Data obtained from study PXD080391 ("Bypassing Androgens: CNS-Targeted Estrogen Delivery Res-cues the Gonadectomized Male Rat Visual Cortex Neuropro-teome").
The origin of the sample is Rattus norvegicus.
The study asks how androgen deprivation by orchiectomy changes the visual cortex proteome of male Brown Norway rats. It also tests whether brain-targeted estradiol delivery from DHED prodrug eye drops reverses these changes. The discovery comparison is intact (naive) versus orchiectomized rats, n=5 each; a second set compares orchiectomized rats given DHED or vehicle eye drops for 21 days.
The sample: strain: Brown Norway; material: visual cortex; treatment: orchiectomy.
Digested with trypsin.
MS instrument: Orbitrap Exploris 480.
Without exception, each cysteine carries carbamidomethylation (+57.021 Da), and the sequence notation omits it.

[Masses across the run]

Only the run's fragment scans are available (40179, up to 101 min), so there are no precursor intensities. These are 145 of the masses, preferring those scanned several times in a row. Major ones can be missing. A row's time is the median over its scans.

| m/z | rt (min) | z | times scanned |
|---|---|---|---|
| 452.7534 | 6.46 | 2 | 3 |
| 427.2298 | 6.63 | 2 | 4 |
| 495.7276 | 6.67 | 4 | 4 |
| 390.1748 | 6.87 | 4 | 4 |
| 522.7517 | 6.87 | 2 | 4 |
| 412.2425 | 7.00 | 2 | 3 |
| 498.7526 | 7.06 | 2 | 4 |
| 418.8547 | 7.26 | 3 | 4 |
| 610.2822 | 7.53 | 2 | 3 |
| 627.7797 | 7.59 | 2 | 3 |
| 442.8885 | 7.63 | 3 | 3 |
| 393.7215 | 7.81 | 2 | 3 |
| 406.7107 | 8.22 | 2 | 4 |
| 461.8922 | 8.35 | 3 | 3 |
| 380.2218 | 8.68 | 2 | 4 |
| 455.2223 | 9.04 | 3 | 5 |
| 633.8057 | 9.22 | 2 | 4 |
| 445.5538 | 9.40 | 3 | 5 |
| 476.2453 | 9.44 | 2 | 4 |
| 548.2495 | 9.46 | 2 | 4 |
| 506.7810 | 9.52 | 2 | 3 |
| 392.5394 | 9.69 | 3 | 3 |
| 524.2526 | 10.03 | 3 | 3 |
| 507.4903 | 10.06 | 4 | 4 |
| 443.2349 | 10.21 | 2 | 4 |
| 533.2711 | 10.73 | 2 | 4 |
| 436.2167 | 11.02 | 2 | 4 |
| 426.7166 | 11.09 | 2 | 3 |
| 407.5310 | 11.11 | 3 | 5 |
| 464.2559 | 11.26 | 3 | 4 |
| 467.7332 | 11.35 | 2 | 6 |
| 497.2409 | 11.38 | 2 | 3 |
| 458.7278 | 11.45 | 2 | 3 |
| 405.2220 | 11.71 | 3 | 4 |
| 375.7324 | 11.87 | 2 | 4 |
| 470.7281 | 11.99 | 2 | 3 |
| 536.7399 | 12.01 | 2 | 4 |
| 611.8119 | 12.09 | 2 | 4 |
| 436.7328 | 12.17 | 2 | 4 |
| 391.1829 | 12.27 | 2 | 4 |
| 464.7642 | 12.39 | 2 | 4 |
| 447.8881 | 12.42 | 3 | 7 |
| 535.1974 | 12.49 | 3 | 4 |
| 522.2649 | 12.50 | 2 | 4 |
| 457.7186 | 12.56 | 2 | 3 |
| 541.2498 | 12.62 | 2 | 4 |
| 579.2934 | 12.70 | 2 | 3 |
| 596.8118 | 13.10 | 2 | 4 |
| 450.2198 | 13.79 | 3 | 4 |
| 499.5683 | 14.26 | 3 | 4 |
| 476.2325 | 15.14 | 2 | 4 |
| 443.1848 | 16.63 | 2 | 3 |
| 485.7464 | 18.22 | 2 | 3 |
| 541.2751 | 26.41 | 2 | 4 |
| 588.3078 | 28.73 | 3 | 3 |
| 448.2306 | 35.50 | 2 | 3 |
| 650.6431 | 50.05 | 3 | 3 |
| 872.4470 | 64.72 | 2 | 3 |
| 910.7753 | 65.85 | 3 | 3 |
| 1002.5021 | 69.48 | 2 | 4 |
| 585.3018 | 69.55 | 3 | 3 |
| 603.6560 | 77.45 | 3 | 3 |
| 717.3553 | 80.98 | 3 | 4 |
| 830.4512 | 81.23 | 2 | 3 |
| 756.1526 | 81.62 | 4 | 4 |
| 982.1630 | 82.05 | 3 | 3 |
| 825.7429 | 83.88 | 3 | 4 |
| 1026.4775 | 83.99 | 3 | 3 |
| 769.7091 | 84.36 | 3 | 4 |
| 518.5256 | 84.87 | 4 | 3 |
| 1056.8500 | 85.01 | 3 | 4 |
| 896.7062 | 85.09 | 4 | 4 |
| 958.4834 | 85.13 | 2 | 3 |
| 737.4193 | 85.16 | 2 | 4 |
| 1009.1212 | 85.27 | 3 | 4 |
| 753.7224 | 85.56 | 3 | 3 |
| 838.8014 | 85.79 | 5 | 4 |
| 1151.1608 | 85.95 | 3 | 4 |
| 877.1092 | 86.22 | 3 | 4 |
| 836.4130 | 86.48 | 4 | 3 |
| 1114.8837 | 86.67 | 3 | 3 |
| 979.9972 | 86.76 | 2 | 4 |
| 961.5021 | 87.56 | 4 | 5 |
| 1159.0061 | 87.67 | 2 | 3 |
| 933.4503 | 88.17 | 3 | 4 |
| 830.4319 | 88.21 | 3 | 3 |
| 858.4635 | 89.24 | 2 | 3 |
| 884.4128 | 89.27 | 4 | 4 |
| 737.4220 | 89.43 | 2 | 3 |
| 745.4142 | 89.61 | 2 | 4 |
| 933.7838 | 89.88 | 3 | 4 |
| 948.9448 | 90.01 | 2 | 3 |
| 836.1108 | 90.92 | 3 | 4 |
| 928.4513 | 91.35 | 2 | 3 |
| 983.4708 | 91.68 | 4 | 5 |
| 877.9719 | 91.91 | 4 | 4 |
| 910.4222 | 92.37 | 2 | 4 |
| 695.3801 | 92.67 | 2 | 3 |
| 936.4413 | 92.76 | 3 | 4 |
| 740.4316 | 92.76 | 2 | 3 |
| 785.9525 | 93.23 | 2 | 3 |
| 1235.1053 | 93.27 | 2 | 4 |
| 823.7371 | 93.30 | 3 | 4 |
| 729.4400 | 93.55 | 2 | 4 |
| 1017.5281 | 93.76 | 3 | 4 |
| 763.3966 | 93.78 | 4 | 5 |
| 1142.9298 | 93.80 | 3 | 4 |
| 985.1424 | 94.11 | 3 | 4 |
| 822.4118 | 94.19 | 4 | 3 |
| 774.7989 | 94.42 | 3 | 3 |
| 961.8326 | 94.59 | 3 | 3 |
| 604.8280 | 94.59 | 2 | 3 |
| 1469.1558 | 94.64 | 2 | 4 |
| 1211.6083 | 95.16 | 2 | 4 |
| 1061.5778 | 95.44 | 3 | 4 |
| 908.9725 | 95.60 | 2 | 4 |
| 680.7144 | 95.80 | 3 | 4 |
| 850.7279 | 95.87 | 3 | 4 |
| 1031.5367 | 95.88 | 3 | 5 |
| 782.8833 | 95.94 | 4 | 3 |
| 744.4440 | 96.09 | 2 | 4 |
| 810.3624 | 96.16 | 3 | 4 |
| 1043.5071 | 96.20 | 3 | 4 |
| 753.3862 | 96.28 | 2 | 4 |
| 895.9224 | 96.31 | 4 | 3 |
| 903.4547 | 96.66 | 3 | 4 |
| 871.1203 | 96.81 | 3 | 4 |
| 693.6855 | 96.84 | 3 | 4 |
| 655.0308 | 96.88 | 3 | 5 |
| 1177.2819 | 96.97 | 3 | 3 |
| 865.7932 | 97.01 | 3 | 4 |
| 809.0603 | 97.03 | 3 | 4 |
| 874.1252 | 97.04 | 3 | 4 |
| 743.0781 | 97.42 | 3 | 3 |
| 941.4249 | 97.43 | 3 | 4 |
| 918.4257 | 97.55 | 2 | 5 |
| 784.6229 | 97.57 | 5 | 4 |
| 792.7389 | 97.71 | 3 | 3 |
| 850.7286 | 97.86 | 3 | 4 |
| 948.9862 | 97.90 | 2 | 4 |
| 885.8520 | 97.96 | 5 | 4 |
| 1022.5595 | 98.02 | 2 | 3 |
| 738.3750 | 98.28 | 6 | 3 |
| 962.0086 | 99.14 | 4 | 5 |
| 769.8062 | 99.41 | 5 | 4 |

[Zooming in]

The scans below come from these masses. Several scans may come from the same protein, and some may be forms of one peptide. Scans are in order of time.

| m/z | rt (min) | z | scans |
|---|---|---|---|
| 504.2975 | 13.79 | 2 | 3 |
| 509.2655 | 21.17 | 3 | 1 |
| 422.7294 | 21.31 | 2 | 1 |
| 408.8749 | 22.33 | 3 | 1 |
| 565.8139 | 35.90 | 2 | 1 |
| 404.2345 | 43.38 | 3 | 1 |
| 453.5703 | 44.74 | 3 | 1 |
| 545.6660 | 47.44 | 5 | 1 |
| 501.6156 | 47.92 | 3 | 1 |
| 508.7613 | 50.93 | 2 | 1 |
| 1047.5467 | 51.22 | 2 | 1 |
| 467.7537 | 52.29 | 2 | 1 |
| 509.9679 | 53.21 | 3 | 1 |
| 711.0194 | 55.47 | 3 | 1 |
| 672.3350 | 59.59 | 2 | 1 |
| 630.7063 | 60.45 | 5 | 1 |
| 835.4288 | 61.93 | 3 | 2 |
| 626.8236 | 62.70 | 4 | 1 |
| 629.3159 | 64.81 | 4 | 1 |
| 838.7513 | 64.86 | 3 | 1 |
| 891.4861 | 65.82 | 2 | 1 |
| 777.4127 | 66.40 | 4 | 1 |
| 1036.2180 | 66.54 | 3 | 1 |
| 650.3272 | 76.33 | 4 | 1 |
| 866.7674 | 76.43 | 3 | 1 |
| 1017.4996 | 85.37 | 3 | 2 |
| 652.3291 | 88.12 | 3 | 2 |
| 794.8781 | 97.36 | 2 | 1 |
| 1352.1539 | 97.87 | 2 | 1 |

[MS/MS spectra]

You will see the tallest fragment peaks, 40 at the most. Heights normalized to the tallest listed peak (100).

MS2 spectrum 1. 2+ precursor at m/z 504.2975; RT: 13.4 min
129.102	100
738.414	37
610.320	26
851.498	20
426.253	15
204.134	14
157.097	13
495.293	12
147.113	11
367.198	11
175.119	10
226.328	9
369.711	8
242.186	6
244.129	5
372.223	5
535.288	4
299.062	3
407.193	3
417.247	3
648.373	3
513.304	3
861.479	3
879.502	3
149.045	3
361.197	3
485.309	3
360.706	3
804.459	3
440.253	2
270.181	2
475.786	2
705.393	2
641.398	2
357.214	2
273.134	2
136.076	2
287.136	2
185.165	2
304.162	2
Potential peptides: {"GVIKDKYGK": "very high"}
Protein: Gamma-enolase (Eno2, P07323)
Fragment annotation:
129.102	100 (a2)
738.414	37 (y6)
610.320	26 (y5)
851.498	20 (y7)
426.253	15 (y7++)
204.134	14 (y2)
157.097	13 (b2)
495.293	12 (y4)
147.113	11 (y1)
367.198	11 (y3)
175.119	10 (?)
226.328	9 (?)
369.711	8 (y6++)
242.186	6 (a3)
244.129	5 (KD internal)
372.223	5 (KDK internal)
535.288	4 (KDKY internal)
299.062	3 (?)
407.193	3 (DKY internal)
417.247	3 (y7-H2O++)
648.373	3 (?)
513.304	3 (b5)
861.479	3 (b8)
879.502	3 (?)
149.045	3 (?)
361.197	3 (y6-NH3++)
485.309	3 (a5)
360.706	3 (y6-H2O++)
804.459	3 (b7)
440.253	2 (?)
270.181	2 (b3)
475.786	2 (y8++)
705.393	2 (?)
641.398	2 (b6)
357.214	2 (IKD internal)
273.134	2 (?)
136.076	2 (imm(Y))
287.136	2 (?)
185.165	2 (?)
304.162	2 (?)

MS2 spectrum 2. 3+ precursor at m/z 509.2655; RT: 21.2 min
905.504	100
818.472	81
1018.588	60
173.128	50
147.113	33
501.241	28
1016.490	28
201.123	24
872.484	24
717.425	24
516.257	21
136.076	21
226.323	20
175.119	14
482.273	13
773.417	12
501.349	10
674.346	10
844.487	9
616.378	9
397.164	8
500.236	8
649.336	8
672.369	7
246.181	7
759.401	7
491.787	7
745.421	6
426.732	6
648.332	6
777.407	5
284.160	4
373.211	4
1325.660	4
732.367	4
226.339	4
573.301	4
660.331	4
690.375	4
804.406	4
Potential peptides: {"TVTEYKVEEDGKK": "high"}
Protein: Eukaryotic translation initiation factor 3 subunit G (Eif3g, Q5RK09)
Fragment annotation:
905.504	100 (?)
818.472	81 (?)
1018.588	60 (?)
173.128	50 (a2)
147.113	33 (y1)
501.241	28 (?)
1016.490	28 (?)
201.123	24 (b2)
872.484	24 (?)
717.425	24 (?)
516.257	21 (?)
136.076	21 (imm(Y))
226.323	20 (?)
175.119	14 (?)
482.273	13 (?)
773.417	12 (?)
501.349	10 (?)
674.346	10 (?)
844.487	9 (?)
616.378	9 (?)
397.164	8 (?)
500.236	8 (?)
649.336	8 (?)
672.369	7 (?)
246.181	7 (?)
759.401	7 (?)
491.787	7 (?)
745.421	6 (?)
426.732	6 (?)
648.332	6 (?)
777.407	5 (?)
284.160	4 (b3-H2O)
373.211	4 (?)
1325.660	4 (y11)
732.367	4 (?)
226.339	4 (?)
573.301	4 (?)
660.331	4 (?)
690.375	4 (?)
804.406	4 (y7)
Probably mixed in: LSTTDRVVK, charge 2, m/z 509.80; its peaks: 246.181 y2 | 501.349 y4 | 616.378 y5 | 674.346 b6 | 717.425 y6 | 773.417 b7 | 818.472 y7 | 872.484 b8 | 905.504 y8

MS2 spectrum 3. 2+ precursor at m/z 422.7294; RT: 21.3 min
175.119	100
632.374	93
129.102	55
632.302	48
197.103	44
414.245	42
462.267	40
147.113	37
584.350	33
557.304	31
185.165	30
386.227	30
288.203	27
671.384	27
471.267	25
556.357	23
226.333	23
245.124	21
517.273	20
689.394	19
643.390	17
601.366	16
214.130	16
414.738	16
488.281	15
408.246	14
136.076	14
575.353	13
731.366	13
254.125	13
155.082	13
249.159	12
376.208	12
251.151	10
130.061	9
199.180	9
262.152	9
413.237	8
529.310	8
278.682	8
Potential peptides: {"LVDASPSR": "very high"}
Protein: UMP-CMP kinase 2, mitochondrial (Cmpk2, D3ZC63)
Fragment annotation:
175.119	100 (y1)
632.374	93 (?)
129.102	55 (?)
632.302	48 (y6)
197.103	44 (?)
414.245	42 (?)
462.267	40 (?)
147.113	37 (?)
584.350	33 (?)
557.304	31 (?)
185.165	30 (a2)
386.227	30 (?)
288.203	27 (?)
671.384	27 (?)
471.267	25 (?)
556.357	23 (?)
226.333	23 (?)
245.124	21 (y2-NH3)
517.273	20 (y5)
689.394	19 (?)
643.390	17 (?)
601.366	16 (?)
214.130	16 (?)
414.738	16 (?)
488.281	15 (?)
408.246	14 (?)
136.076	14 (?)
575.353	13 (?)
731.366	13 (y7)
254.125	13 (?)
155.082	13 (?)
249.159	12 (?)
376.208	12 (?)
251.151	10 (?)
130.061	9 (?)
199.180	9 (?)
262.152	9 (y2)
413.237	8 (?)
529.310	8 (?)
278.682	8 (?)

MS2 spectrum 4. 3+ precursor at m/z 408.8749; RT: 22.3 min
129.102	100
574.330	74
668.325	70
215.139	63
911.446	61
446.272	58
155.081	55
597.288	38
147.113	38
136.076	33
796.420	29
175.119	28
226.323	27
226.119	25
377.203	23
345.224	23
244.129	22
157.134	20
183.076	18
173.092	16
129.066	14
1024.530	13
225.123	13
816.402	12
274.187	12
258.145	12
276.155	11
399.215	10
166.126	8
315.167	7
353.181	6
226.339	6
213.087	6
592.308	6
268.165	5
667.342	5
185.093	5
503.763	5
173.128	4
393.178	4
Potential peptides: {"EAIDKAGYTEK": "very high"}
Protein: Gamma-enolase (Eno2, P07323)
Fragment annotation:
129.102	100 (y1-H2O)
574.330	74 (?)
668.325	70 (y6)
215.139	63 (?)
911.446	61 (y8)
446.272	58 (?)
155.081	55 (?)
597.288	38 (y5)
147.113	38 (y1)
136.076	33 (imm(Y))
796.420	29 (y7)
175.119	28 (?)
226.323	27 (?)
226.119	25 (?)
377.203	23 (y3)
345.224	23 (?)
244.129	22 (?)
157.134	20 (?)
183.076	18 (b2-H2O)
173.092	16 (a2)
129.066	14 (?)
1024.530	13 (y9)
225.123	13 (?)
816.402	12 (?)
274.187	12 (?)
258.145	12 (y2-H2O)
276.155	11 (y2)
399.215	10 (?)
166.126	8 (?)
315.167	7 (DKA internal)
353.181	6 (?)
226.339	6 (?)
213.087	6 (?)
592.308	6 (?)
268.165	5 (?)
667.342	5 (b7-H2O)
185.093	5 (?)
503.763	5 (y9-H2O++)
173.128	4 (?)
393.178	4 (AGYT internal)

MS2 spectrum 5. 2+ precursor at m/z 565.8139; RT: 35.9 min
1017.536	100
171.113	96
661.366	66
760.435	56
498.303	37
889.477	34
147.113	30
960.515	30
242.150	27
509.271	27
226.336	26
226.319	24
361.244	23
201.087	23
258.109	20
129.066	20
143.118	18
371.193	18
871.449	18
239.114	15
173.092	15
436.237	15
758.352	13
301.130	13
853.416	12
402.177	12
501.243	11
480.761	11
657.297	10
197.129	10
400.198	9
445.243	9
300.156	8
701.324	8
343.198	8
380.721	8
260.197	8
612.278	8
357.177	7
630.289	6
Potential peptides: {"LGAEVYHTLK": "very high"}
Protein: Gamma-enolase (Eno2, P07323)
Fragment annotation:
1017.536	100 (y9)
171.113	96 (b2)
661.366	66 (y5)
760.435	56 (y6)
498.303	37 (y4)
889.477	34 (y7)
147.113	30 (y1)
960.515	30 (y8)
242.150	27 (b3)
509.271	27 (y9++)
226.336	26 (?)
226.319	24 (?)
361.244	23 (y3)
201.087	23 (AE internal)
258.109	20 (GAE internal)
129.066	20 (GA internal)
143.118	18 (a2)
371.193	18 (b4)
871.449	18 (?)
239.114	15 (HT internal)
173.092	15 (AE-CO internal)
436.237	15 (y7-H2O++)
758.352	13 (?)
301.130	13 (YH internal)
853.416	12 (b8-H2O)
402.177	12 (YHT internal)
501.243	11 (VYHT internal)
480.761	11 (y8++)
657.297	10 (?)
197.129	10 (?)
400.198	9 (VYH internal)
445.243	9 (y7++)
300.156	8 (AEV internal)
701.324	8 (?)
343.198	8 (a4)
380.721	8 (y6++)
260.197	8 (y2)
612.278	8 (?)
357.177	7 (GAEV internal)
630.289	6 (?)

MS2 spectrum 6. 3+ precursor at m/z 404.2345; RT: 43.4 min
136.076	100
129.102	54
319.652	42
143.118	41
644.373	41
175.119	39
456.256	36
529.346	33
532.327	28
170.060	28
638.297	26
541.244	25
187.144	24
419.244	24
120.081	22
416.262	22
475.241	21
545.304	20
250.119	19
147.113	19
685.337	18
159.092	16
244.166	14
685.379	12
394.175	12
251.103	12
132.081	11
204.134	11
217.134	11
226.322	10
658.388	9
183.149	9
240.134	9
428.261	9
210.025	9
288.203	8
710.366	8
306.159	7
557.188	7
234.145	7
Potential peptides: {"RGEIPLELQR": "high"}
Protein: UBX domain-containing protein 2B (Ubxn2b, P0C627)
Fragment annotation:
136.076	100 (?)
129.102	54 (?)
319.652	42 (?)
143.118	41 (?)
644.373	41 (?)
175.119	39 (y1)
456.256	36 (b4)
529.346	33 (?)
532.327	28 (?)
170.060	28 (?)
638.297	26 (?)
541.244	25 (?)
187.144	24 (?)
419.244	24 (?)
120.081	22 (?)
416.262	22 (y3)
475.241	21 (?)
545.304	20 (y4)
250.119	19 (?)
147.113	19 (?)
685.337	18 (?)
159.092	16 (?)
244.166	14 (?)
685.379	12 (?)
394.175	12 (?)
251.103	12 (?)
132.081	11 (?)
204.134	11 (?)
217.134	11 (?)
226.322	10 (?)
658.388	9 (y5)
183.149	9 (?)
240.134	9 (?)
428.261	9 (a4)
210.025	9 (?)
288.203	8 (?)
710.366	8 (?)
306.159	7 (?)
557.188	7 (?)
234.145	7 (?)

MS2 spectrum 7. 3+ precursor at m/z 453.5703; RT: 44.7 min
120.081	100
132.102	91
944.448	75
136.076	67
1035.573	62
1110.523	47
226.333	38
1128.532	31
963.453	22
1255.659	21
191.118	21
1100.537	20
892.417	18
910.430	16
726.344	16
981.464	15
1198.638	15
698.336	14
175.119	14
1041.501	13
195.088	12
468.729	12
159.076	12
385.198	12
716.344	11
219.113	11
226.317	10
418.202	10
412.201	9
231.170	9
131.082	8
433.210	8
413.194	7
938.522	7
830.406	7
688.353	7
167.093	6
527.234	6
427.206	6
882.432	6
Potential peptides: {"FAGHNFRNPSVL": "very high"}
Protein: Gamma-enolase (Eno2, P07323)
Fragment annotation:
120.081	100 (imm(F))
132.102	91 (y1)
944.448	75 (b8)
136.076	67 (?)
1035.573	62 (?)
1110.523	47 (b10-H2O)
226.333	38 (?)
1128.532	31 (b10)
963.453	22 (?)
1255.659	21 (?)
191.118	21 (a2)
1100.537	20 (a10)
892.417	18 (?)
910.430	16 (?)
726.344	16 (?)
981.464	15 (?)
1198.638	15 (?)
698.336	14 (?)
175.119	14 (?)
1041.501	13 (b9)
195.088	12 (GH internal)
468.729	12 (?)
159.076	12 (?)
385.198	12 (a4)
716.344	11 (?)
219.113	11 (b2)
226.317	10 (?)
418.202	10 (?)
412.201	9 (?)
231.170	9 (y2)
131.082	8 (?)
433.210	8 (?)
413.194	7 (b4)
938.522	7 (?)
830.406	7 (b7)
688.353	7 (?)
167.093	6 (GH-CO internal)
527.234	6 (b5)
427.206	6 (?)
882.432	6 (?)
Probably mixed in: TGYPYRYPALR, charge 3, m/z 452.91; its peaks: 159.076 b2 | 175.119 y1 | 938.522 y7 | 1035.573 y8 | 1198.638 y9 | 1255.659 y10

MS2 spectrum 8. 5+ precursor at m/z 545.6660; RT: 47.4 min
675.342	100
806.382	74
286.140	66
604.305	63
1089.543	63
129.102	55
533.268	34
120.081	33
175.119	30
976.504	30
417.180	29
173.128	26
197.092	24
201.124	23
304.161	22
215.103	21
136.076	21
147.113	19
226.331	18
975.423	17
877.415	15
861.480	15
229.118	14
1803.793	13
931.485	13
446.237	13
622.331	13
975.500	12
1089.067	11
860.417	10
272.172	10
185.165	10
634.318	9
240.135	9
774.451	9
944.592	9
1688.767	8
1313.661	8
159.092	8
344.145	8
Potential peptides: {"LVHGSQVSLDMEDHQDQEYIKPR": "high"}
Protein: UBX domain-containing protein 2B (Ubxn2b, P0C627)
Fragment annotation:
675.342	100 (?)
806.382	74 (?)
286.140	66 (?)
604.305	63 (?)
1089.543	63 (?)
129.102	55 (?)
533.268	34 (?)
120.081	33 (?)
175.119	30 (y1)
976.504	30 (?)
417.180	29 (?)
173.128	26 (?)
197.092	24 (?)
201.124	23 (?)
304.161	22 (?)
215.103	21 (?)
136.076	21 (imm(Y))
147.113	19 (?)
226.331	18 (?)
975.423	17 (?)
877.415	15 (?)
861.480	15 (?)
229.118	14 (?)
1803.793	13 (y14)
931.485	13 (?)
446.237	13 (?)
622.331	13 (b6)
975.500	12 (?)
1089.067	11 (?)
860.417	10 (?)
272.172	10 (y2)
185.165	10 (a2)
634.318	9 (?)
240.135	9 (?)
774.451	9 (?)
944.592	9 (?)
1688.767	8 (y13)
1313.661	8 (y10)
159.092	8 (?)
344.145	8 (?)

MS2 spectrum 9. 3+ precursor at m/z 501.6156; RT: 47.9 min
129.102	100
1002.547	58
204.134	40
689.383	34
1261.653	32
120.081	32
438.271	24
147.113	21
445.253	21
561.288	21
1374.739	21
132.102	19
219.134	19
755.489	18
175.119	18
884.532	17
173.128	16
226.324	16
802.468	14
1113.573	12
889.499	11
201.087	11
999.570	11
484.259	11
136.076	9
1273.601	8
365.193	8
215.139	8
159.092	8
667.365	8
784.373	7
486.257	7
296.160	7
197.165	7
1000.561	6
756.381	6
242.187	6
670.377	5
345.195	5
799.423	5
Potential peptides: {"KLFDDEPTIIRR": "very high"}
Protein: UMP-CMP kinase 2, mitochondrial (Cmpk2, D3ZC63)
Fragment annotation:
129.102	100 (?)
1002.547	58 (?)
204.134	40 (?)
689.383	34 (?)
1261.653	32 (y10)
120.081	32 (imm(F))
438.271	24 (?)
147.113	21 (?)
445.253	21 (?)
561.288	21 (?)
1374.739	21 (y11)
132.102	19 (?)
219.134	19 (?)
755.489	18 (y6)
175.119	18 (y1)
884.532	17 (y7)
173.128	16 (?)
226.324	16 (?)
802.468	14 (?)
1113.573	12 (?)
889.499	11 (?)
201.087	11 (?)
999.570	11 (?)
484.259	11 (?)
136.076	9 (?)
1273.601	8 (?)
365.193	8 (?)
215.139	8 (?)
159.092	8 (?)
667.365	8 (?)
784.373	7 (?)
486.257	7 (?)
296.160	7 (?)
197.165	7 (?)
1000.561	6 (?)
756.381	6 (?)
242.187	6 (b2)
670.377	5 (?)
345.195	5 (?)
799.423	5 (?)

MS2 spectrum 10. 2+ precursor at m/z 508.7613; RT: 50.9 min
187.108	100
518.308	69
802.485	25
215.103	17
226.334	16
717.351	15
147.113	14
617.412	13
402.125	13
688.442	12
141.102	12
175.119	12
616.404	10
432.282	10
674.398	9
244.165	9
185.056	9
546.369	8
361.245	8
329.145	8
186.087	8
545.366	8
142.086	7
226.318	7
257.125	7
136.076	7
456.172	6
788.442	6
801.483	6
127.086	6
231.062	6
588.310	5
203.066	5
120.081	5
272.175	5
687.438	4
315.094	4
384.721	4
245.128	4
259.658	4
Potential peptides: {"LWELQGDR": "high"}
Protein: UMP-CMP kinase 2, mitochondrial (Cmpk2, D3ZC63)
Fragment annotation:
187.108	100 (?)
518.308	69 (?)
802.485	25 (?)
215.103	17 (?)
226.334	16 (?)
717.351	15 (y6)
147.113	14 (?)
617.412	13 (?)
402.125	13 (?)
688.442	12 (?)
141.102	12 (?)
175.119	12 (y1)
616.404	10 (?)
432.282	10 (?)
674.398	9 (?)
244.165	9 (?)
185.056	9 (?)
546.369	8 (?)
361.245	8 (?)
329.145	8 (?)
186.087	8 (?)
545.366	8 (?)
142.086	7 (?)
226.318	7 (?)
257.125	7 (?)
136.076	7 (?)
456.172	6 (?)
788.442	6 (?)
801.483	6 (?)
127.086	6 (?)
231.062	6 (?)
588.310	5 (y5)
203.066	5 (?)
120.081	5 (?)
272.175	5 (a2)
687.438	4 (?)
315.094	4 (?)
384.721	4 (?)
245.128	4 (?)
259.658	4 (?)

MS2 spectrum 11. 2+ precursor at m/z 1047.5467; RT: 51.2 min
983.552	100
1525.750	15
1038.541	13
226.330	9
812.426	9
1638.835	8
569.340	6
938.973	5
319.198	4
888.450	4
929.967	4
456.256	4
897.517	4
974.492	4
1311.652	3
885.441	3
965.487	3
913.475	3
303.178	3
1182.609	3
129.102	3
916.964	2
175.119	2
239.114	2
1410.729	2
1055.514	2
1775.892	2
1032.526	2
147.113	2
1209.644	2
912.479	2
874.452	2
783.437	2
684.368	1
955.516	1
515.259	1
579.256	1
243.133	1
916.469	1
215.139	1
Potential peptides: {"EILDSRGNPTVEVDLHTAK": "very high"}
Protein: Gamma-enolase (Eno2, P07323) (or a close relative)
Fragment annotation:
983.552	100 (?)
1525.750	15 (b14)
1038.541	13 (prec-H2O++)
226.330	9 (?)
812.426	9 (y15++)
1638.835	8 (b15)
569.340	6 (y5)
938.973	5 (b17++)
319.198	4 (y3)
888.450	4 (b16++)
929.967	4 (b17-H2O++)
456.256	4 (y4)
897.517	4 (?)
974.492	4 (b18++)
1311.652	3 (b12)
885.441	3 (b8)
965.487	3 (?)
913.475	3 (?)
303.178	3 (?)
1182.609	3 (b11)
129.102	3 (y1-H2O)
916.964	2 (?)
175.119	2 (?)
239.114	2 (HT internal)
1410.729	2 (b13)
1055.514	2 (?)
1775.892	2 (b16)
1032.526	2 (?)
147.113	2 (y1)
1209.644	2 (y11)
912.479	2 (y8)
874.452	2 (?)
783.437	2 (y7)
684.368	1 (y6)
955.516	1 (?)
515.259	1 (?)
579.256	1 (?)
243.133	1 (b2)
916.469	1 (?)
215.139	1 (a2)

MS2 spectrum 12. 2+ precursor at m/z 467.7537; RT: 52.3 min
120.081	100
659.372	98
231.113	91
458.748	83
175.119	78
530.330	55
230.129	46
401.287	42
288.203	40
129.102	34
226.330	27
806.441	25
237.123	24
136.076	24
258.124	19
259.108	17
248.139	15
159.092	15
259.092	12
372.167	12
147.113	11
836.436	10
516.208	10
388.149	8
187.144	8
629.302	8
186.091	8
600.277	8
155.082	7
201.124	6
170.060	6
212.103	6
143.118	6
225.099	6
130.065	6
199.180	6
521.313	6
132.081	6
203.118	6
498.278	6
Potential peptides: {"QFEELLR": "very high"}
Protein: Glutaredoxin-3 (Glrx3, Q9JLZ1)
Fragment annotation:
120.081	100 (imm(F))
659.372	98 (y5)
231.113	91 (?)
458.748	83 (prec-H2O++)
175.119	78 (y1)
530.330	55 (y4)
230.129	46 (?)
401.287	42 (y3)
288.203	40 (y2)
129.102	34 (?)
226.330	27 (?)
806.441	25 (y6)
237.123	24 (?)
136.076	24 (?)
258.124	19 (b2-H2O)
259.108	17 (b2-NH3)
248.139	15 (a2)
159.092	15 (?)
259.092	12 (EE internal)
372.167	12 (?)
147.113	11 (?)
836.436	10 (?)
516.208	10 (b4-H2O)
388.149	8 (b3-NH3)
187.144	8 (?)
629.302	8 (?)
186.091	8 (?)
600.277	8 (?)
155.082	7 (?)
201.124	6 (?)
170.060	6 (?)
212.103	6 (?)
143.118	6 (?)
225.099	6 (?)
130.065	6 (?)
199.180	6 (?)
521.313	6 (?)
132.081	6 (?)
203.118	6 (?)
498.278	6 (?)

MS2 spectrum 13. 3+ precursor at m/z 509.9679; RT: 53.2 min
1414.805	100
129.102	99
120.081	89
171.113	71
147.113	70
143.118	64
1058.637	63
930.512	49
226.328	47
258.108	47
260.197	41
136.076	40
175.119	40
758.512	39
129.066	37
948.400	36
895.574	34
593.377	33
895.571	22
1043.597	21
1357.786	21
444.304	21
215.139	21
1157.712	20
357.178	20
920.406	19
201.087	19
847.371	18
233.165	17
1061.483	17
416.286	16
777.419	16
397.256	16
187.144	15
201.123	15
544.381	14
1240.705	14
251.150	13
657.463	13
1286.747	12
Compared with scan 5, this peptide measures about 397.27 Da heavier. Shared peaks include that scan's b2, y1 and y2. Shifted by that mass: that scan's y3 to 758.512 (y7 here), y4 to 895.574 (y8 here), y5 to 1058.637 (y9 here), y6 to 1157.712 (y10 here), y7 to 1286.747 (y11 here).
Potential peptides: {"LGAEVYHTLKGVIK": "very high"}
Protein: Gamma-enolase (Eno2, P07323)
Fragment annotation:
1414.805	100 (y13)
129.102	99 (y1-H2O)
120.081	89 (?)
171.113	71 (b2)
147.113	70 (y1)
143.118	64 (a2)
1058.637	63 (y9)
930.512	49 (?)
226.328	47 (?)
258.108	47 (GAE internal)
260.197	41 (y2)
136.076	40 (imm(Y))
175.119	40 (?)
758.512	39 (y7)
129.066	37 (GA internal)
948.400	36 (?)
895.574	34 (y8)
593.377	33 (?)
895.571	22 (?)
1043.597	21 (?)
1357.786	21 (y12)
444.304	21 (?)
215.139	21 (TL internal)
1157.712	20 (y10)
357.178	20 (GAEV internal)
920.406	19 (?)
201.087	19 (AE internal)
847.371	18 (?)
233.165	17 (?)
1061.483	17 (?)
416.286	16 (y4)
777.419	16 (?)
397.256	16 (?)
187.144	15 (TL-CO internal)
201.123	15 (?)
544.381	14 (y5)
1240.705	14 (?)
251.150	13 (?)
657.463	13 (y6)
1286.747	12 (y11)

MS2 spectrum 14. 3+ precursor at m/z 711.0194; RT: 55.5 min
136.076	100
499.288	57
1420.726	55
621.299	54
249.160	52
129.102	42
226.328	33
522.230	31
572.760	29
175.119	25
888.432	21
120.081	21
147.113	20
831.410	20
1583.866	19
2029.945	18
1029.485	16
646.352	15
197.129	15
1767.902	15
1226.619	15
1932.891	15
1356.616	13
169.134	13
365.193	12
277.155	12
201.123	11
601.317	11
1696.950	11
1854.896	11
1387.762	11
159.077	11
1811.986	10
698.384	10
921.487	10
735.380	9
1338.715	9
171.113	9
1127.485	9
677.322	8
Potential peptides: {"LYSGDQEYGGLHIAQPPTGK": "high"}
Protein: UBX domain-containing protein 2B (Ubxn2b, P0C627)
Fragment annotation:
136.076	100 (imm(Y))
499.288	57 (y5)
1420.726	55 (?)
621.299	54 (?)
249.160	52 (a2)
129.102	42 (y1-H2O)
226.328	33 (?)
522.230	31 (?)
572.760	29 (?)
175.119	25 (?)
888.432	21 (?)
120.081	21 (?)
147.113	20 (y1)
831.410	20 (?)
1583.866	19 (?)
2029.945	18 (?)
1029.485	16 (?)
646.352	15 (?)
197.129	15 (?)
1767.902	15 (?)
1226.619	15 (?)
1932.891	15 (?)
1356.616	13 (?)
169.134	13 (?)
365.193	12 (GGLH internal)
277.155	12 (b2)
201.123	11 (?)
601.317	11 (?)
1696.950	11 (?)
1854.896	11 (y18)
1387.762	11 (?)
159.077	11 (?)
1811.986	10 (?)
698.384	10 (y7)
921.487	10 (?)
735.380	9 (?)
1338.715	9 (y13)
171.113	9 (?)
1127.485	9 (?)
677.322	8 (?)

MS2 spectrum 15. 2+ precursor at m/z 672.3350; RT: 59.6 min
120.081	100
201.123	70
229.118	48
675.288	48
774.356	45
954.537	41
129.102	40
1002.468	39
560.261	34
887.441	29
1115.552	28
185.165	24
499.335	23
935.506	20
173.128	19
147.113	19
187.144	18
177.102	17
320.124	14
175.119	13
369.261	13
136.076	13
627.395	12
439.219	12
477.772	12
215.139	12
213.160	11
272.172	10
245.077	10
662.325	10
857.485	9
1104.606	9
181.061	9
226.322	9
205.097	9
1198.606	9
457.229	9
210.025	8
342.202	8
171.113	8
Potential peptides: {"EVLDLVDQCPR": "very high"}
Protein: UMP-CMP kinase 2, mitochondrial (Cmpk2, D3ZC63)
Fragment annotation:
120.081	100 (?)
201.123	70 (a2)
229.118	48 (b2)
675.288	48 (y5)
774.356	45 (y6)
954.537	41 (?)
129.102	40 (?)
1002.468	39 (y8)
560.261	34 (y4)
887.441	29 (y7)
1115.552	28 (y9)
185.165	24 (?)
499.335	23 (?)
935.506	20 (?)
173.128	19 (?)
147.113	19 (?)
187.144	18 (?)
177.102	17 (?)
320.124	14 (?)
175.119	13 (y1)
369.261	13 (?)
136.076	13 (?)
627.395	12 (?)
439.219	12 (b4-H2O)
477.772	12 (?)
215.139	12 (?)
213.160	11 (?)
272.172	10 (y2)
245.077	10 (?)
662.325	10 (?)
857.485	9 (?)
1104.606	9 (?)
181.061	9 (?)
226.322	9 (?)
205.097	9 (?)
1198.606	9 (?)
457.229	9 (b4)
210.025	8 (?)
342.202	8 (b3)
171.113	8 (?)
Probably mixed in: VLRPPGGGSNFSLGFDEPTEQPVRK, charge 4, m/z 671.85; its peaks: 147.113 y1 | 213.160 b2 | 369.261 b3 | 499.335 y4 | 627.395 y5 | 857.485 y7 | 935.506 b10 | 954.537 y8 | 1198.606 y10

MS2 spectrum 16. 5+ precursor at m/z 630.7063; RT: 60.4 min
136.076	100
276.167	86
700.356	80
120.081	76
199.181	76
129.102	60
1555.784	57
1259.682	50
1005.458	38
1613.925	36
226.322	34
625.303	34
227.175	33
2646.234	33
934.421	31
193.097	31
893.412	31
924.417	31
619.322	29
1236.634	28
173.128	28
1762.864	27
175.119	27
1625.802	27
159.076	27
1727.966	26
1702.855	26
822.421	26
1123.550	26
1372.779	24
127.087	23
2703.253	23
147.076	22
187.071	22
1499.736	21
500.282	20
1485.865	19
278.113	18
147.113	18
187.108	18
Potential peptides: {"LLGYGPGDQASEAQHGFLLRDPSDHPDTR": "high"}
Protein: UMP-CMP kinase 2, mitochondrial (Cmpk2, D3ZC63)
Fragment annotation:
136.076	100 (imm(Y))
276.167	86 (y2)
700.356	80 (?)
120.081	76 (imm(F))
199.181	76 (a2)
129.102	60 (?)
1555.784	57 (?)
1259.682	50 (?)
1005.458	38 (?)
1613.925	36 (?)
226.322	34 (?)
625.303	34 (y5)
227.175	33 (b2)
2646.234	33 (y24)
934.421	31 (?)
193.097	31 (?)
893.412	31 (?)
924.417	31 (y8)
619.322	29 (?)
1236.634	28 (?)
173.128	28 (?)
1762.864	27 (y15)
175.119	27 (y1)
1625.802	27 (y14)
159.076	27 (?)
1727.966	26 (?)
1702.855	26 (?)
822.421	26 (?)
1123.550	26 (?)
1372.779	24 (?)
127.087	23 (?)
2703.253	23 (y25)
147.076	22 (?)
187.071	22 (?)
1499.736	21 (?)
500.282	20 (?)
1485.865	19 (?)
278.113	18 (GYG internal)
147.113	18 (?)
187.108	18 (?)
Probably mixed in: GEFGVYLVSDGSSRPYR, charge 3, m/z 630.31; its peaks: 187.071 b2 | 822.421 y7 | 1123.550 y10 | 1236.634 y11 | 1555.784 y14 | 1702.855 y15

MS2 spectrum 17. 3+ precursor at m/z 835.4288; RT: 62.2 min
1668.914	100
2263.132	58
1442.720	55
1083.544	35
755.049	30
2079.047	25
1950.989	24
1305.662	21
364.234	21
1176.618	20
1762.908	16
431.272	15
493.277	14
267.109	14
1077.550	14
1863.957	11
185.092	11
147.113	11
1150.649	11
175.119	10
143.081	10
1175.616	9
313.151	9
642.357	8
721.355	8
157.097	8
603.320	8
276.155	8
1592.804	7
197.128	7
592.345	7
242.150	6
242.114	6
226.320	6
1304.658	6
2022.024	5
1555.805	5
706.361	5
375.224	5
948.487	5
Potential peptides: {"AAVPSGASTGIYEALELRDGDKQR": "very high"}
Protein: Gamma-enolase (Eno2, P07323)
Fragment annotation:
1668.914	100 (?)
2263.132	58 (y21)
1442.720	55 (?)
1083.544	35 (y20++)
755.049	30 (y21+++)
2079.047	25 (y19)
1950.989	24 (y17)
1305.662	21 (?)
364.234	21 (?)
1176.618	20 (?)
1762.908	16 (y15)
431.272	15 (y3)
493.277	14 (?)
267.109	14 (?)
1077.550	14 (?)
1863.957	11 (y16)
185.092	11 (?)
147.113	11 (?)
1150.649	11 (?)
175.119	10 (y1)
143.081	10 (b2)
1175.616	9 (?)
313.151	9 (PSGA internal)
642.357	8 (?)
721.355	8 (?)
157.097	8 (?)
603.320	8 (y5)
276.155	8 (?)
1592.804	7 (y13)
197.128	7 (?)
592.345	7 (?)
242.150	6 (b3)
242.114	6 (PSG internal)
226.320	6 (?)
1304.658	6 (?)
2022.024	5 (y18)
1555.805	5 (?)
706.361	5 (y12-H2O++)
375.224	5 (?)
948.487	5 (?)

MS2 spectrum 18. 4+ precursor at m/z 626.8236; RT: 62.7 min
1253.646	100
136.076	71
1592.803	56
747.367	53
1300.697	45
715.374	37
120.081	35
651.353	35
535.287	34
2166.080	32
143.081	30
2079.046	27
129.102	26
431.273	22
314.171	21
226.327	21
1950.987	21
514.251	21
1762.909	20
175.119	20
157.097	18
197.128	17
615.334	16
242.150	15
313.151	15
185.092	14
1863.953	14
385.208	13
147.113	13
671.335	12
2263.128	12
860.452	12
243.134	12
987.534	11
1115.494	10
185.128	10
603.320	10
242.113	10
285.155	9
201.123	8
Same neutral mass as scan 17, at another charge and at about the same time. Recurring here: that scan's y3, y5, y13, y15, y16, y17, y19 and y21.
Potential peptides: {"AAVPSGASTGIYEALELRDGDKQR": "very high"}
Protein: Gamma-enolase (Eno2, P07323)
Fragment annotation:
1253.646	100 (?)
136.076	71 (imm(Y))
1592.803	56 (y13)
747.367	53 (?)
1300.697	45 (y11)
715.374	37 (y12++)
120.081	35 (?)
651.353	35 (?)
535.287	34 (?)
2166.080	32 (y20)
143.081	30 (b2)
2079.046	27 (y19)
129.102	26 (?)
431.273	22 (y3)
314.171	21 (EAL internal)
226.327	21 (?)
1950.987	21 (y17)
514.251	21 (?)
1762.909	20 (y15)
175.119	20 (y1)
157.097	18 (PS-CO internal)
197.128	17 (VP internal)
615.334	16 (y10++)
242.150	15 (b3)
313.151	15 (PSGA internal)
185.092	14 (PS internal)
1863.953	14 (y16)
385.208	13 (?)
147.113	13 (?)
671.335	12 (?)
2263.128	12 (y21)
860.452	12 (?)
243.134	12 (LE internal)
987.534	11 (y8)
1115.494	10 (?)
185.128	10 (AL internal)
603.320	10 (y5)
242.113	10 (PSG internal)
285.155	9 (?)
201.123	8 (?)

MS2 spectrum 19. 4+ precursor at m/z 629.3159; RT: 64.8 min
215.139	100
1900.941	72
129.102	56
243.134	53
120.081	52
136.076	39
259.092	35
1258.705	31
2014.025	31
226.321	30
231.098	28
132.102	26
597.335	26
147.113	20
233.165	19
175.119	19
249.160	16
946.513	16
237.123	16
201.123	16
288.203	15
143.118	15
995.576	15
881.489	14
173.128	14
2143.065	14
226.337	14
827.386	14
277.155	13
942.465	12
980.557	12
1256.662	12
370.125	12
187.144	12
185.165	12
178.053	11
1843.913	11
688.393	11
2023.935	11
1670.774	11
Potential peptides: {"IEEELGEEARFAGHNFRNPSVL": "high"}
Protein: Gamma-enolase (Eno2, P07323)
Fragment annotation:
215.139	100 (a2)
1900.941	72 (y17)
129.102	56 (?)
243.134	53 (b2)
120.081	52 (imm(F))
136.076	39 (?)
259.092	35 (EE internal)
1258.705	31 (?)
2014.025	31 (y18)
226.321	30 (?)
231.098	28 (EE-CO internal)
132.102	26 (y1)
597.335	26 (?)
147.113	20 (?)
233.165	19 (?)
175.119	19 (?)
249.160	16 (?)
946.513	16 (y8)
237.123	16 (?)
201.123	16 (?)
288.203	15 (?)
143.118	15 (?)
995.576	15 (?)
881.489	14 (?)
173.128	14 (?)
2143.065	14 (y19)
226.337	14 (?)
827.386	14 (?)
277.155	13 (?)
942.465	12 (y17-NH3++)
980.557	12 (?)
1256.662	12 (?)
370.125	12 (?)
187.144	12 (?)
185.165	12 (?)
178.053	11 (?)
1843.913	11 (y16)
688.393	11 (?)
2023.935	11 (?)
1670.774	11 (?)

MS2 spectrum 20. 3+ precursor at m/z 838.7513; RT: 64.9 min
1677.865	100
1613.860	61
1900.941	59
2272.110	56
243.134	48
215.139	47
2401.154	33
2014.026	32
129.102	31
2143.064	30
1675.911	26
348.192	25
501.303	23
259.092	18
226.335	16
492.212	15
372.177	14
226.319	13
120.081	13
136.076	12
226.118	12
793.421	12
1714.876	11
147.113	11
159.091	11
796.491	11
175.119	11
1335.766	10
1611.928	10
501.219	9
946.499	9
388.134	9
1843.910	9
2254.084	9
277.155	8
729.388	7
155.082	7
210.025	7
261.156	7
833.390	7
The same neutral mass as scan 19, at another charge and at about the same time. Recurring here: that scan's b2, y16, y17, y18 and y19.
Potential peptides: {"IEEELGEEARFAGHNFRNPSVL": "high"}
Protein: Gamma-enolase (Eno2, P07323)
Fragment annotation:
1677.865	100 (?)
1613.860	61 (?)
1900.941	59 (y17)
2272.110	56 (y20)
243.134	48 (b2)
215.139	47 (a2)
2401.154	33 (y21)
2014.026	32 (y18)
129.102	31 (?)
2143.064	30 (y19)
1675.911	26 (?)
348.192	25 (?)
501.303	23 (?)
259.092	18 (EE internal)
226.335	16 (?)
492.212	15 (?)
372.177	14 (b3)
226.319	13 (?)
120.081	13 (imm(F))
136.076	12 (?)
226.118	12 (?)
793.421	12 (y14++)
1714.876	11 (y15)
147.113	11 (?)
159.091	11 (?)
796.491	11 (?)
175.119	11 (?)
1335.766	10 (?)
1611.928	10 (?)
501.219	9 (b4)
946.499	9 (?)
388.134	9 (EEE internal)
1843.910	9 (y16)
2254.084	9 (y20-H2O)
277.155	8 (?)
729.388	7 (?)
155.082	7 (?)
210.025	7 (?)
261.156	7 (?)
833.390	7 (?)

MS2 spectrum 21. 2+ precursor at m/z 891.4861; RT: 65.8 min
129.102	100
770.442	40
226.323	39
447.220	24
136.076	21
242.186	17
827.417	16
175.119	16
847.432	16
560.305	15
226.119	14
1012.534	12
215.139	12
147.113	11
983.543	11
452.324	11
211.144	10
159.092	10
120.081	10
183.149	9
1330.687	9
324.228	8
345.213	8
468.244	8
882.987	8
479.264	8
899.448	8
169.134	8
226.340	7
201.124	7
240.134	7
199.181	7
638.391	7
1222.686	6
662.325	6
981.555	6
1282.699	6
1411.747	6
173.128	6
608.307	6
Potential peptides: {"ELKDNGELLPILKGEN": "high"}
Protein: Glutaredoxin-3 (Glrx3, Q9JLZ1)
Fragment annotation:
129.102	100 (?)
770.442	40 (y7)
226.323	39 (?)
447.220	24 (y4)
136.076	21 (?)
242.186	17 (?)
827.417	16 (?)
175.119	16 (?)
847.432	16 (?)
560.305	15 (y5)
226.119	14 (?)
1012.534	12 (b9)
215.139	12 (a2)
147.113	11 (?)
983.543	11 (?)
452.324	11 (PILK internal)
211.144	10 (?)
159.092	10 (?)
120.081	10 (?)
183.149	9 (?)
1330.687	9 (?)
324.228	8 (LLP internal)
345.213	8 (?)
468.244	8 (b4-H2O)
882.987	8 (?)
479.264	8 (?)
899.448	8 (b8)
169.134	8 (?)
226.340	7 (?)
201.124	7 (?)
240.134	7 (?)
199.181	7 (?)
638.391	7 (PILKGE internal)
1222.686	6 (?)
662.325	6 (?)
981.555	6 (?)
1282.699	6 (?)
1411.747	6 (y13)
173.128	6 (?)
608.307	6 (?)

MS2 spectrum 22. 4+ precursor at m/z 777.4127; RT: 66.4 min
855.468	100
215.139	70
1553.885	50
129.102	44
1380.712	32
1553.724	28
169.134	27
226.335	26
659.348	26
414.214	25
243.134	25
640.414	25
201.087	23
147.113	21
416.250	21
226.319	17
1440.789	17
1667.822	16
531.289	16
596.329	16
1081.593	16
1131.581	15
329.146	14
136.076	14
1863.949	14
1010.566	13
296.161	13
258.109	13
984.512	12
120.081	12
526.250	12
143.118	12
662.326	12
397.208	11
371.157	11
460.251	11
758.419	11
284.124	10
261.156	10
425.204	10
Potential peptides: {"ELAEQLGLSTGEKEKLPGELEPVQAAQNK": "high"}
Protein: Eukaryotic translation initiation factor 3 subunit G (Eif3g, Q5RK09)
Fragment annotation:
855.468	100 (y8)
215.139	70 (a2)
1553.885	50 (?)
129.102	44 (y1-H2O)
1380.712	32 (y13)
1553.724	28 (?)
169.134	27 (?)
226.335	26 (?)
659.348	26 (y6)
414.214	25 (?)
243.134	25 (b2)
640.414	25 (?)
201.087	23 (AE internal)
147.113	21 (y1)
416.250	21 (?)
226.319	17 (?)
1440.789	17 (?)
1667.822	16 (?)
531.289	16 (y5)
596.329	16 (?)
1081.593	16 (?)
1131.581	15 (?)
329.146	14 (AEQ internal)
136.076	14 (?)
1863.949	14 (?)
1010.566	13 (?)
296.161	13 (b3-H2O)
258.109	13 (EQ internal)
984.512	12 (y9)
120.081	12 (?)
526.250	12 (PGELE internal)
143.118	12 (?)
662.326	12 (?)
397.208	11 (LPGE internal)
371.157	11 (?)
460.251	11 (y4)
758.419	11 (y7)
284.124	10 (PGE internal)
261.156	10 (y2)
425.204	10 (b4-H2O)

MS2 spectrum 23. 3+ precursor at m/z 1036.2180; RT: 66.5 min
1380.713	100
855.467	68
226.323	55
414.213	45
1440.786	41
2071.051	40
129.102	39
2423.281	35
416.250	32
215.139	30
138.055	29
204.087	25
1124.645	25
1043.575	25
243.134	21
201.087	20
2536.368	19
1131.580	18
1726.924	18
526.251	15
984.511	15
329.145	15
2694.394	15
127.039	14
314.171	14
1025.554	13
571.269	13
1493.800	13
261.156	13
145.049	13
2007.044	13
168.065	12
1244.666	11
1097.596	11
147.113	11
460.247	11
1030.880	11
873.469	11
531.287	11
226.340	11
The same neutral mass as scan 22, at another charge and at about the same time. The peaks in common include that scan's b2, y1, y2, y4, y5, y8, y9 and y13.
Potential peptides: {"ELAEQLGLSTGEKEKLPGELEPVQAAQNK": "high"}
Protein: Eukaryotic translation initiation factor 3 subunit G (Eif3g, Q5RK09)
Fragment annotation:
1380.713	100 (y13)
855.467	68 (y8)
226.323	55 (?)
414.213	45 (?)
1440.786	41 (?)
2071.051	40 (?)
129.102	39 (y1-H2O)
2423.281	35 (y23)
416.250	32 (?)
215.139	30 (a2)
138.055	29 (?)
204.087	25 (?)
1124.645	25 (?)
1043.575	25 (?)
243.134	21 (b2)
201.087	20 (AE internal)
2536.368	19 (y24)
1131.580	18 (?)
1726.924	18 (b16)
526.251	15 (PGELE internal)
984.511	15 (y9)
329.145	15 (AEQ internal)
2694.394	15 (?)
127.039	14 (?)
314.171	14 (b3)
1025.554	13 (?)
571.269	13 (b5)
1493.800	13 (y14)
261.156	13 (y2)
145.049	13 (?)
2007.044	13 (?)
168.065	12 (?)
1244.666	11 (?)
1097.596	11 (y10)
147.113	11 (y1)
460.247	11 (y4)
1030.880	11 (?)
873.469	11 (?)
531.287	11 (y5)
226.340	11 (?)

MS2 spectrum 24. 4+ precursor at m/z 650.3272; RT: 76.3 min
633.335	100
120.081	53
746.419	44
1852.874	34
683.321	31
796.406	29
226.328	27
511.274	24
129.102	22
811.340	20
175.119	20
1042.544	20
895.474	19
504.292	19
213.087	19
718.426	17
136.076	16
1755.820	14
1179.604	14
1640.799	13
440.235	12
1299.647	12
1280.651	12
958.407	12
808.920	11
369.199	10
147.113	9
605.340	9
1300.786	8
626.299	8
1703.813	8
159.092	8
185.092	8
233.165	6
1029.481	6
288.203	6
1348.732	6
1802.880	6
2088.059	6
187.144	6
Potential peptides: {"RFTVELPDCSLTHFVLGDAAGHR": "very high"}
Protein: UMP-CMP kinase 2, mitochondrial (Cmpk2, D3ZC63)
Fragment annotation:
633.335	100 (b5)
120.081	53 (imm(F))
746.419	44 (b6)
1852.874	34 (y17)
683.321	31 (y7)
796.406	29 (y8)
226.328	27 (?)
511.274	24 (y5)
129.102	22 (?)
811.340	20 (?)
175.119	20 (y1)
1042.544	20 (y10)
895.474	19 (y9)
504.292	19 (b4)
213.087	19 (PD internal)
718.426	17 (a6)
136.076	16 (?)
1755.820	14 (y16)
1179.604	14 (y11)
1640.799	13 (y15)
440.235	12 (y4)
1299.647	12 (prec++)
1280.651	12 (y12)
958.407	12 (?)
808.920	11 (?)
369.199	10 (y3)
147.113	9 (?)
605.340	9 (a5)
1300.786	8 (?)
626.299	8 (y6)
1703.813	8 (b14)
159.092	8 (?)
185.092	8 (PD-CO internal)
233.165	6 (?)
1029.481	6 (?)
288.203	6 (?)
1348.732	6 (?)
1802.880	6 (b15)
2088.059	6 (?)
187.144	6 (?)

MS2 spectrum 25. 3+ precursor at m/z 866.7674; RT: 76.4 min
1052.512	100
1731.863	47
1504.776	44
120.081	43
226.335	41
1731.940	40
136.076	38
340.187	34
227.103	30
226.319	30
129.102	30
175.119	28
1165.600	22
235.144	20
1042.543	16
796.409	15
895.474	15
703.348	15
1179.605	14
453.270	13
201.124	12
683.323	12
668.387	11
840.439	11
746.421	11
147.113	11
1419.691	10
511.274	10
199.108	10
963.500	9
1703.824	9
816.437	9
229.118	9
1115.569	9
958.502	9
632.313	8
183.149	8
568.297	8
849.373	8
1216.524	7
Same neutral mass as scan 24, in a different charge state and at about the same time. Shared peaks include scan 24's b14, y1, y5, y7, y8, y9, y10 and y11.
Potential peptides: {"RFTVELPDCSLTHFVLGDAAGHR": "high"}
Protein: UMP-CMP kinase 2, mitochondrial (Cmpk2, D3ZC63)
Fragment annotation:
1052.512	100 (?)
1731.863	47 (?)
1504.776	44 (?)
120.081	43 (imm(F))
226.335	41 (?)
1731.940	40 (?)
136.076	38 (?)
340.187	34 (ELP internal)
227.103	30 (?)
226.319	30 (?)
129.102	30 (?)
175.119	28 (y1)
1165.600	22 (?)
235.144	20 (?)
1042.543	16 (y10)
796.409	15 (y8)
895.474	15 (y9)
703.348	15 (?)
1179.605	14 (y11)
453.270	13 (?)
201.124	12 (?)
683.323	12 (y7)
668.387	11 (?)
840.439	11 (?)
746.421	11 (b6)
147.113	11 (?)
1419.691	10 (b12)
511.274	10 (y5)
199.108	10 (?)
963.500	9 (?)
1703.824	9 (b14)
816.437	9 (?)
229.118	9 (?)
1115.569	9 (?)
958.502	9 (b8)
632.313	8 (y12-NH3++)
183.149	8 (?)
568.297	8 (?)
849.373	8 (?)
1216.524	7 (?)

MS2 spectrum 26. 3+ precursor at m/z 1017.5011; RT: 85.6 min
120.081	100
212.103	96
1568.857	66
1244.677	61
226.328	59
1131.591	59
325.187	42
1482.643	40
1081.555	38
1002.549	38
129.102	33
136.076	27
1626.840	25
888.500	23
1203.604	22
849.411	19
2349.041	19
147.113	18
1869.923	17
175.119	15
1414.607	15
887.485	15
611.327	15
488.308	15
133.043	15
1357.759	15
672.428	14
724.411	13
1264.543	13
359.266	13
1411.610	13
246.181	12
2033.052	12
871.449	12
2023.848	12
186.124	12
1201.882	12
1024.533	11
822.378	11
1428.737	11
Potential peptides: {"YGKDATNVGDEGGFAPNILENSEALELVK": "very high"}
Protein: Gamma-enolase (Eno2, P07323)
Fragment annotation:
120.081	100 (imm(F))
212.103	96 (PN internal)
1568.857	66 (y14)
1244.677	61 (y11)
226.328	59 (?)
1131.591	59 (y10)
325.187	42 (PNI internal)
1482.643	40 (b15)
1081.555	38 (?)
1002.549	38 (y9)
129.102	33 (y1-H2O)
136.076	27 (imm(Y))
1626.840	25 (?)
888.500	23 (y8)
1203.604	22 (?)
849.411	19 (b8)
2349.041	19 (?)
147.113	18 (y1)
1869.923	17 (?)
175.119	15 (?)
1414.607	15 (?)
887.485	15 (?)
611.327	15 (?)
488.308	15 (y4)
133.043	15 (?)
1357.759	15 (y12)
672.428	14 (y6)
724.411	13 (?)
1264.543	13 (b13)
359.266	13 (y3)
1411.610	13 (b14)
246.181	12 (y2)
2033.052	12 (?)
871.449	12 (?)
2023.848	12 (?)
186.124	12 (GK internal)
1201.882	12 (?)
1024.533	11 (?)
822.378	11 (?)
1428.737	11 (?)

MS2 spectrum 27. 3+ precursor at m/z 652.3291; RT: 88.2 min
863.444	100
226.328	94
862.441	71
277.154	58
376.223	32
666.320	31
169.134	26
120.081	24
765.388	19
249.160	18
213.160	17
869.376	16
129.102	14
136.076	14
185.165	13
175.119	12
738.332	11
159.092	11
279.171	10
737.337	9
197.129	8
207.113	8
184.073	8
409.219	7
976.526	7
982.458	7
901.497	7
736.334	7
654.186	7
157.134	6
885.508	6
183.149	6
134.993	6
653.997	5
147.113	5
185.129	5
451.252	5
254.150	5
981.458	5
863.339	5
Potential peptides: {"LAM(ox)QEFMILPVGAESFR": "moderate", "LAMQEFM(ox)ILPVGAESFR": "very low"}
Protein: Gamma-enolase (Eno2, P07323)
Fragment annotation, taking the likeliest candidate:
863.444	100 (?)
226.328	94 (?)
862.441	71 (y8)
277.154	58 (?)
376.223	32 (?)
666.320	31 (y6)
169.134	26 (?)
120.081	24 (imm(F))
765.388	19 (y7)
249.160	18 (?)
213.160	17 (?)
869.376	16 (?)
129.102	14 (?)
136.076	14 (?)
185.165	13 (?)
175.119	12 (y1)
738.332	11 (?)
159.092	11 (?)
279.171	10 (?)
737.337	9 (?)
197.129	8 (?)
207.113	8 (?)
184.073	8 (?)
409.219	7 (y3)
976.526	7 (?)
982.458	7 (?)
901.497	7 (?)
736.334	7 (b6)
654.186	7 (?)
157.134	6 (a2)
885.508	6 (?)
183.149	6 (?)
134.993	6 (?)
653.997	5 (?)
147.113	5 (?)
185.129	5 (b2)
451.252	5 (?)
254.150	5 (PVG internal)
981.458	5 (?)
863.339	5 (?)

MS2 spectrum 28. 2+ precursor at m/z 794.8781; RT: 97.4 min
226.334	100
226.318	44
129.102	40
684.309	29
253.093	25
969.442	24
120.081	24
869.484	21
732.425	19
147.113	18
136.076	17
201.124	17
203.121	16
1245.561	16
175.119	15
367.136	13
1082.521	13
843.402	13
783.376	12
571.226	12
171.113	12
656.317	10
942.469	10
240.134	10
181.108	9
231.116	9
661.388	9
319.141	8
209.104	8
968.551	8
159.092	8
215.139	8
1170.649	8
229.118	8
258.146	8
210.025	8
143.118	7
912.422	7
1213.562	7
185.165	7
Potential peptides: {"MVIGMDVAASEFYR": "high"}
Protein: Gamma-enolase (Eno2, P07323)
Fragment annotation:
226.334	100 (?)
226.318	44 (?)
129.102	40 (?)
684.309	29 (?)
253.093	25 (?)
969.442	24 (?)
120.081	24 (imm(F))
869.484	21 (?)
732.425	19 (?)
147.113	18 (?)
136.076	17 (imm(Y))
201.124	17 (?)
203.121	16 (a2)
1245.561	16 (y11)
175.119	15 (y1)
367.136	13 (?)
1082.521	13 (?)
843.402	13 (y7)
783.376	12 (?)
571.226	12 (?)
171.113	12 (?)
656.317	10 (?)
942.469	10 (y8)
240.134	10 (?)
181.108	9 (?)
231.116	9 (b2)
661.388	9 (?)
319.141	8 (?)
209.104	8 (?)
968.551	8 (?)
159.092	8 (?)
215.139	8 (?)
1170.649	8 (?)
229.118	8 (?)
258.146	8 (?)
210.025	8 (?)
143.118	7 (?)
912.422	7 (?)
1213.562	7 (?)
185.165	7 (?)

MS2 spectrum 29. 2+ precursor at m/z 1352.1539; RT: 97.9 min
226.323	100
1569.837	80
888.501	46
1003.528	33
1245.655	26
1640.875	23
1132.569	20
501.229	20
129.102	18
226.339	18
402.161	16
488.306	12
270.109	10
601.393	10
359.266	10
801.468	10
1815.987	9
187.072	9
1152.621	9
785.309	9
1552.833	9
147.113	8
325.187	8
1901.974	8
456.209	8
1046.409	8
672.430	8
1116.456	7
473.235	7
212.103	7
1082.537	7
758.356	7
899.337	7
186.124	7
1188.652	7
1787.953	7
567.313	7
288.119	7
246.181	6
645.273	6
Compared with scan 26, the neutral mass is about 347.19 Da lighter. Shared peaks include that scan's y1, y2, y3, y4, y6 and y8.
Potential peptides: {"DATNVGDEGGFAPNILEN(deam)SEALELVK": "very high"}
Protein: Gamma-enolase (Eno2, P07323)
Fragment annotation:
226.323	100 (?)
1569.837	80 (y14)
888.501	46 (y8)
1003.528	33 (y9)
1245.655	26 (y11)
1640.875	23 (y15)
1132.569	20 (y10)
501.229	20 (b5)
129.102	18 (y1-H2O)
226.339	18 (?)
402.161	16 (b4)
488.306	12 (y4)
270.109	10 (b3-H2O)
601.393	10 (y5)
359.266	10 (y3)
801.468	10 (y7)
1815.987	9 (?)
187.072	9 (b2)
1152.621	9 (?)
785.309	9 (?)
1552.833	9 (?)
147.113	8 (y1)
325.187	8 (PNI internal)
1901.974	8 (y18)
456.209	8 (?)
1046.409	8 (b11-NH3)
672.430	8 (y6)
1116.456	7 (b12-H2O)
473.235	7 (a5)
212.103	7 (PN internal)
1082.537	7 (?)
758.356	7 (?)
899.337	7 (b10-NH3)
186.124	7 (?)
1188.652	7 (?)
1787.953	7 (y16)
567.313	7 (PNILE internal)
288.119	7 (b3)
246.181	6 (y2)
645.273	6 (?)

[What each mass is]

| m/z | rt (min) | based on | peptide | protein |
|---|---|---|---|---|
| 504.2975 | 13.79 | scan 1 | GVIKDKYGK | Eno2 |
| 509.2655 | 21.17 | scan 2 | TVTEYKVEEDGKK | Eif3g |
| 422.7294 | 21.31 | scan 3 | LVDASPSR | Cmpk2 |
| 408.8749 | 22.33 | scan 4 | EAIDKAGYTEK | Eno2 |
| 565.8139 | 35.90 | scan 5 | LGAEVYHTLK | Eno2 |
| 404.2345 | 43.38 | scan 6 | RGEIPLELQR | Ubxn2b |
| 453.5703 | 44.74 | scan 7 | FAGHNFRNPSVL | Eno2 |
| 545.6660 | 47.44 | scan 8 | LVHGSQVSLDMEDHQDQEYIKPR | Ubxn2b |
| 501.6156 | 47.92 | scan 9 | KLFDDEPTIIRR | Cmpk2 |
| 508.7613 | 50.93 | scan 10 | LWELQGDR | Cmpk2 |
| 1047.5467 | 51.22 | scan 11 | EILDSRGNPTVEVDLHTAK | Eno2 (or a close relative) |
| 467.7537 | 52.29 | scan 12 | QFEELLR | Glrx3 |
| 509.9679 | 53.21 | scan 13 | LGAEVYHTLKGVIK | Eno2 |
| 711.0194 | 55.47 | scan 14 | LYSGDQEYGGLHIAQPPTGK | Ubxn2b |
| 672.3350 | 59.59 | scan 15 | EVLDLVDQCPR | Cmpk2 |
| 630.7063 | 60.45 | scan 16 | LLGYGPGDQASEAQHGFLLRDPSDHPDTR | Cmpk2 |
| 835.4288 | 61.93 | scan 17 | AAVPSGASTGIYEALELRDGDKQR | Eno2 |
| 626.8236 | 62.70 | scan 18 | AAVPSGASTGIYEALELRDGDKQR | Eno2 |
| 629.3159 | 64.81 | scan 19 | IEEELGEEARFAGHNFRNPSVL | Eno2 |
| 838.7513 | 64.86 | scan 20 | IEEELGEEARFAGHNFRNPSVL | Eno2 |
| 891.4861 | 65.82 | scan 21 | ELKDNGELLPILKGEN | Glrx3 |
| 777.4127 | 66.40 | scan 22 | ELAEQLGLSTGEKEKLPGELEPVQAAQNK | Eif3g |
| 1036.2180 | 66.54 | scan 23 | ELAEQLGLSTGEKEKLPGELEPVQAAQNK | Eif3g |
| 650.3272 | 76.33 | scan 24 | RFTVELPDCSLTHFVLGDAAGHR | Cmpk2 |
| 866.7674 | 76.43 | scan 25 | RFTVELPDCSLTHFVLGDAAGHR | Cmpk2 |
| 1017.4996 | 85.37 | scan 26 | YGKDATNVGDEGGFAPNILENSEALELVK | Eno2 |
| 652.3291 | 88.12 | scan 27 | LAM(ox)QEFMILPVGAESFR (site uncertain) | Eno2 |
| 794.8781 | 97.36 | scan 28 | MVIGMDVAASEFYR | Eno2 |
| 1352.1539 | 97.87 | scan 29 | DATNVGDEGGFAPNILEN(deam)SEALELVK | Eno2 |

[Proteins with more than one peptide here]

- Scans 1, 4, 5, 7, 11, 13, 17, 18, 19, 20, 26, 27, 28 and 29: 12 peptides of Gamma-enolase (Eno2, P07323). These scans cover residues 10-28, 33-56, 163-179, 184-253 and 413-434 of its 434 residues. 1 of the peptides could also come from a close relative.
- Scans 2, 22 and 23: 2 peptides of Eukaryotic translation initiation factor 3 subunit G (Eif3g, Q5RK09). These scans cover residues 66-78 and 181-209 of its 320 residues.
- Scans 3, 9, 10, 15, 16, 24 and 25: 6 peptides of UMP-CMP kinase 2, mitochondrial (Cmpk2, D3ZC63). These scans cover residues 36-58, 115-143, 176-183, 235-245, 293-304 and 424-431 of its 447 residues.
- Scans 6, 8 and 14: 3 peptides of UBX domain-containing protein 2B (Ubxn2b, P0C627). These scans cover residues 64-83 and 177-209 of its 331 residues.
- Scans 12 and 21: 2 peptides of Glutaredoxin-3 (Glrx3, Q9JLZ1). These scans cover residues 23-29 and 322-337 of its 337 residues.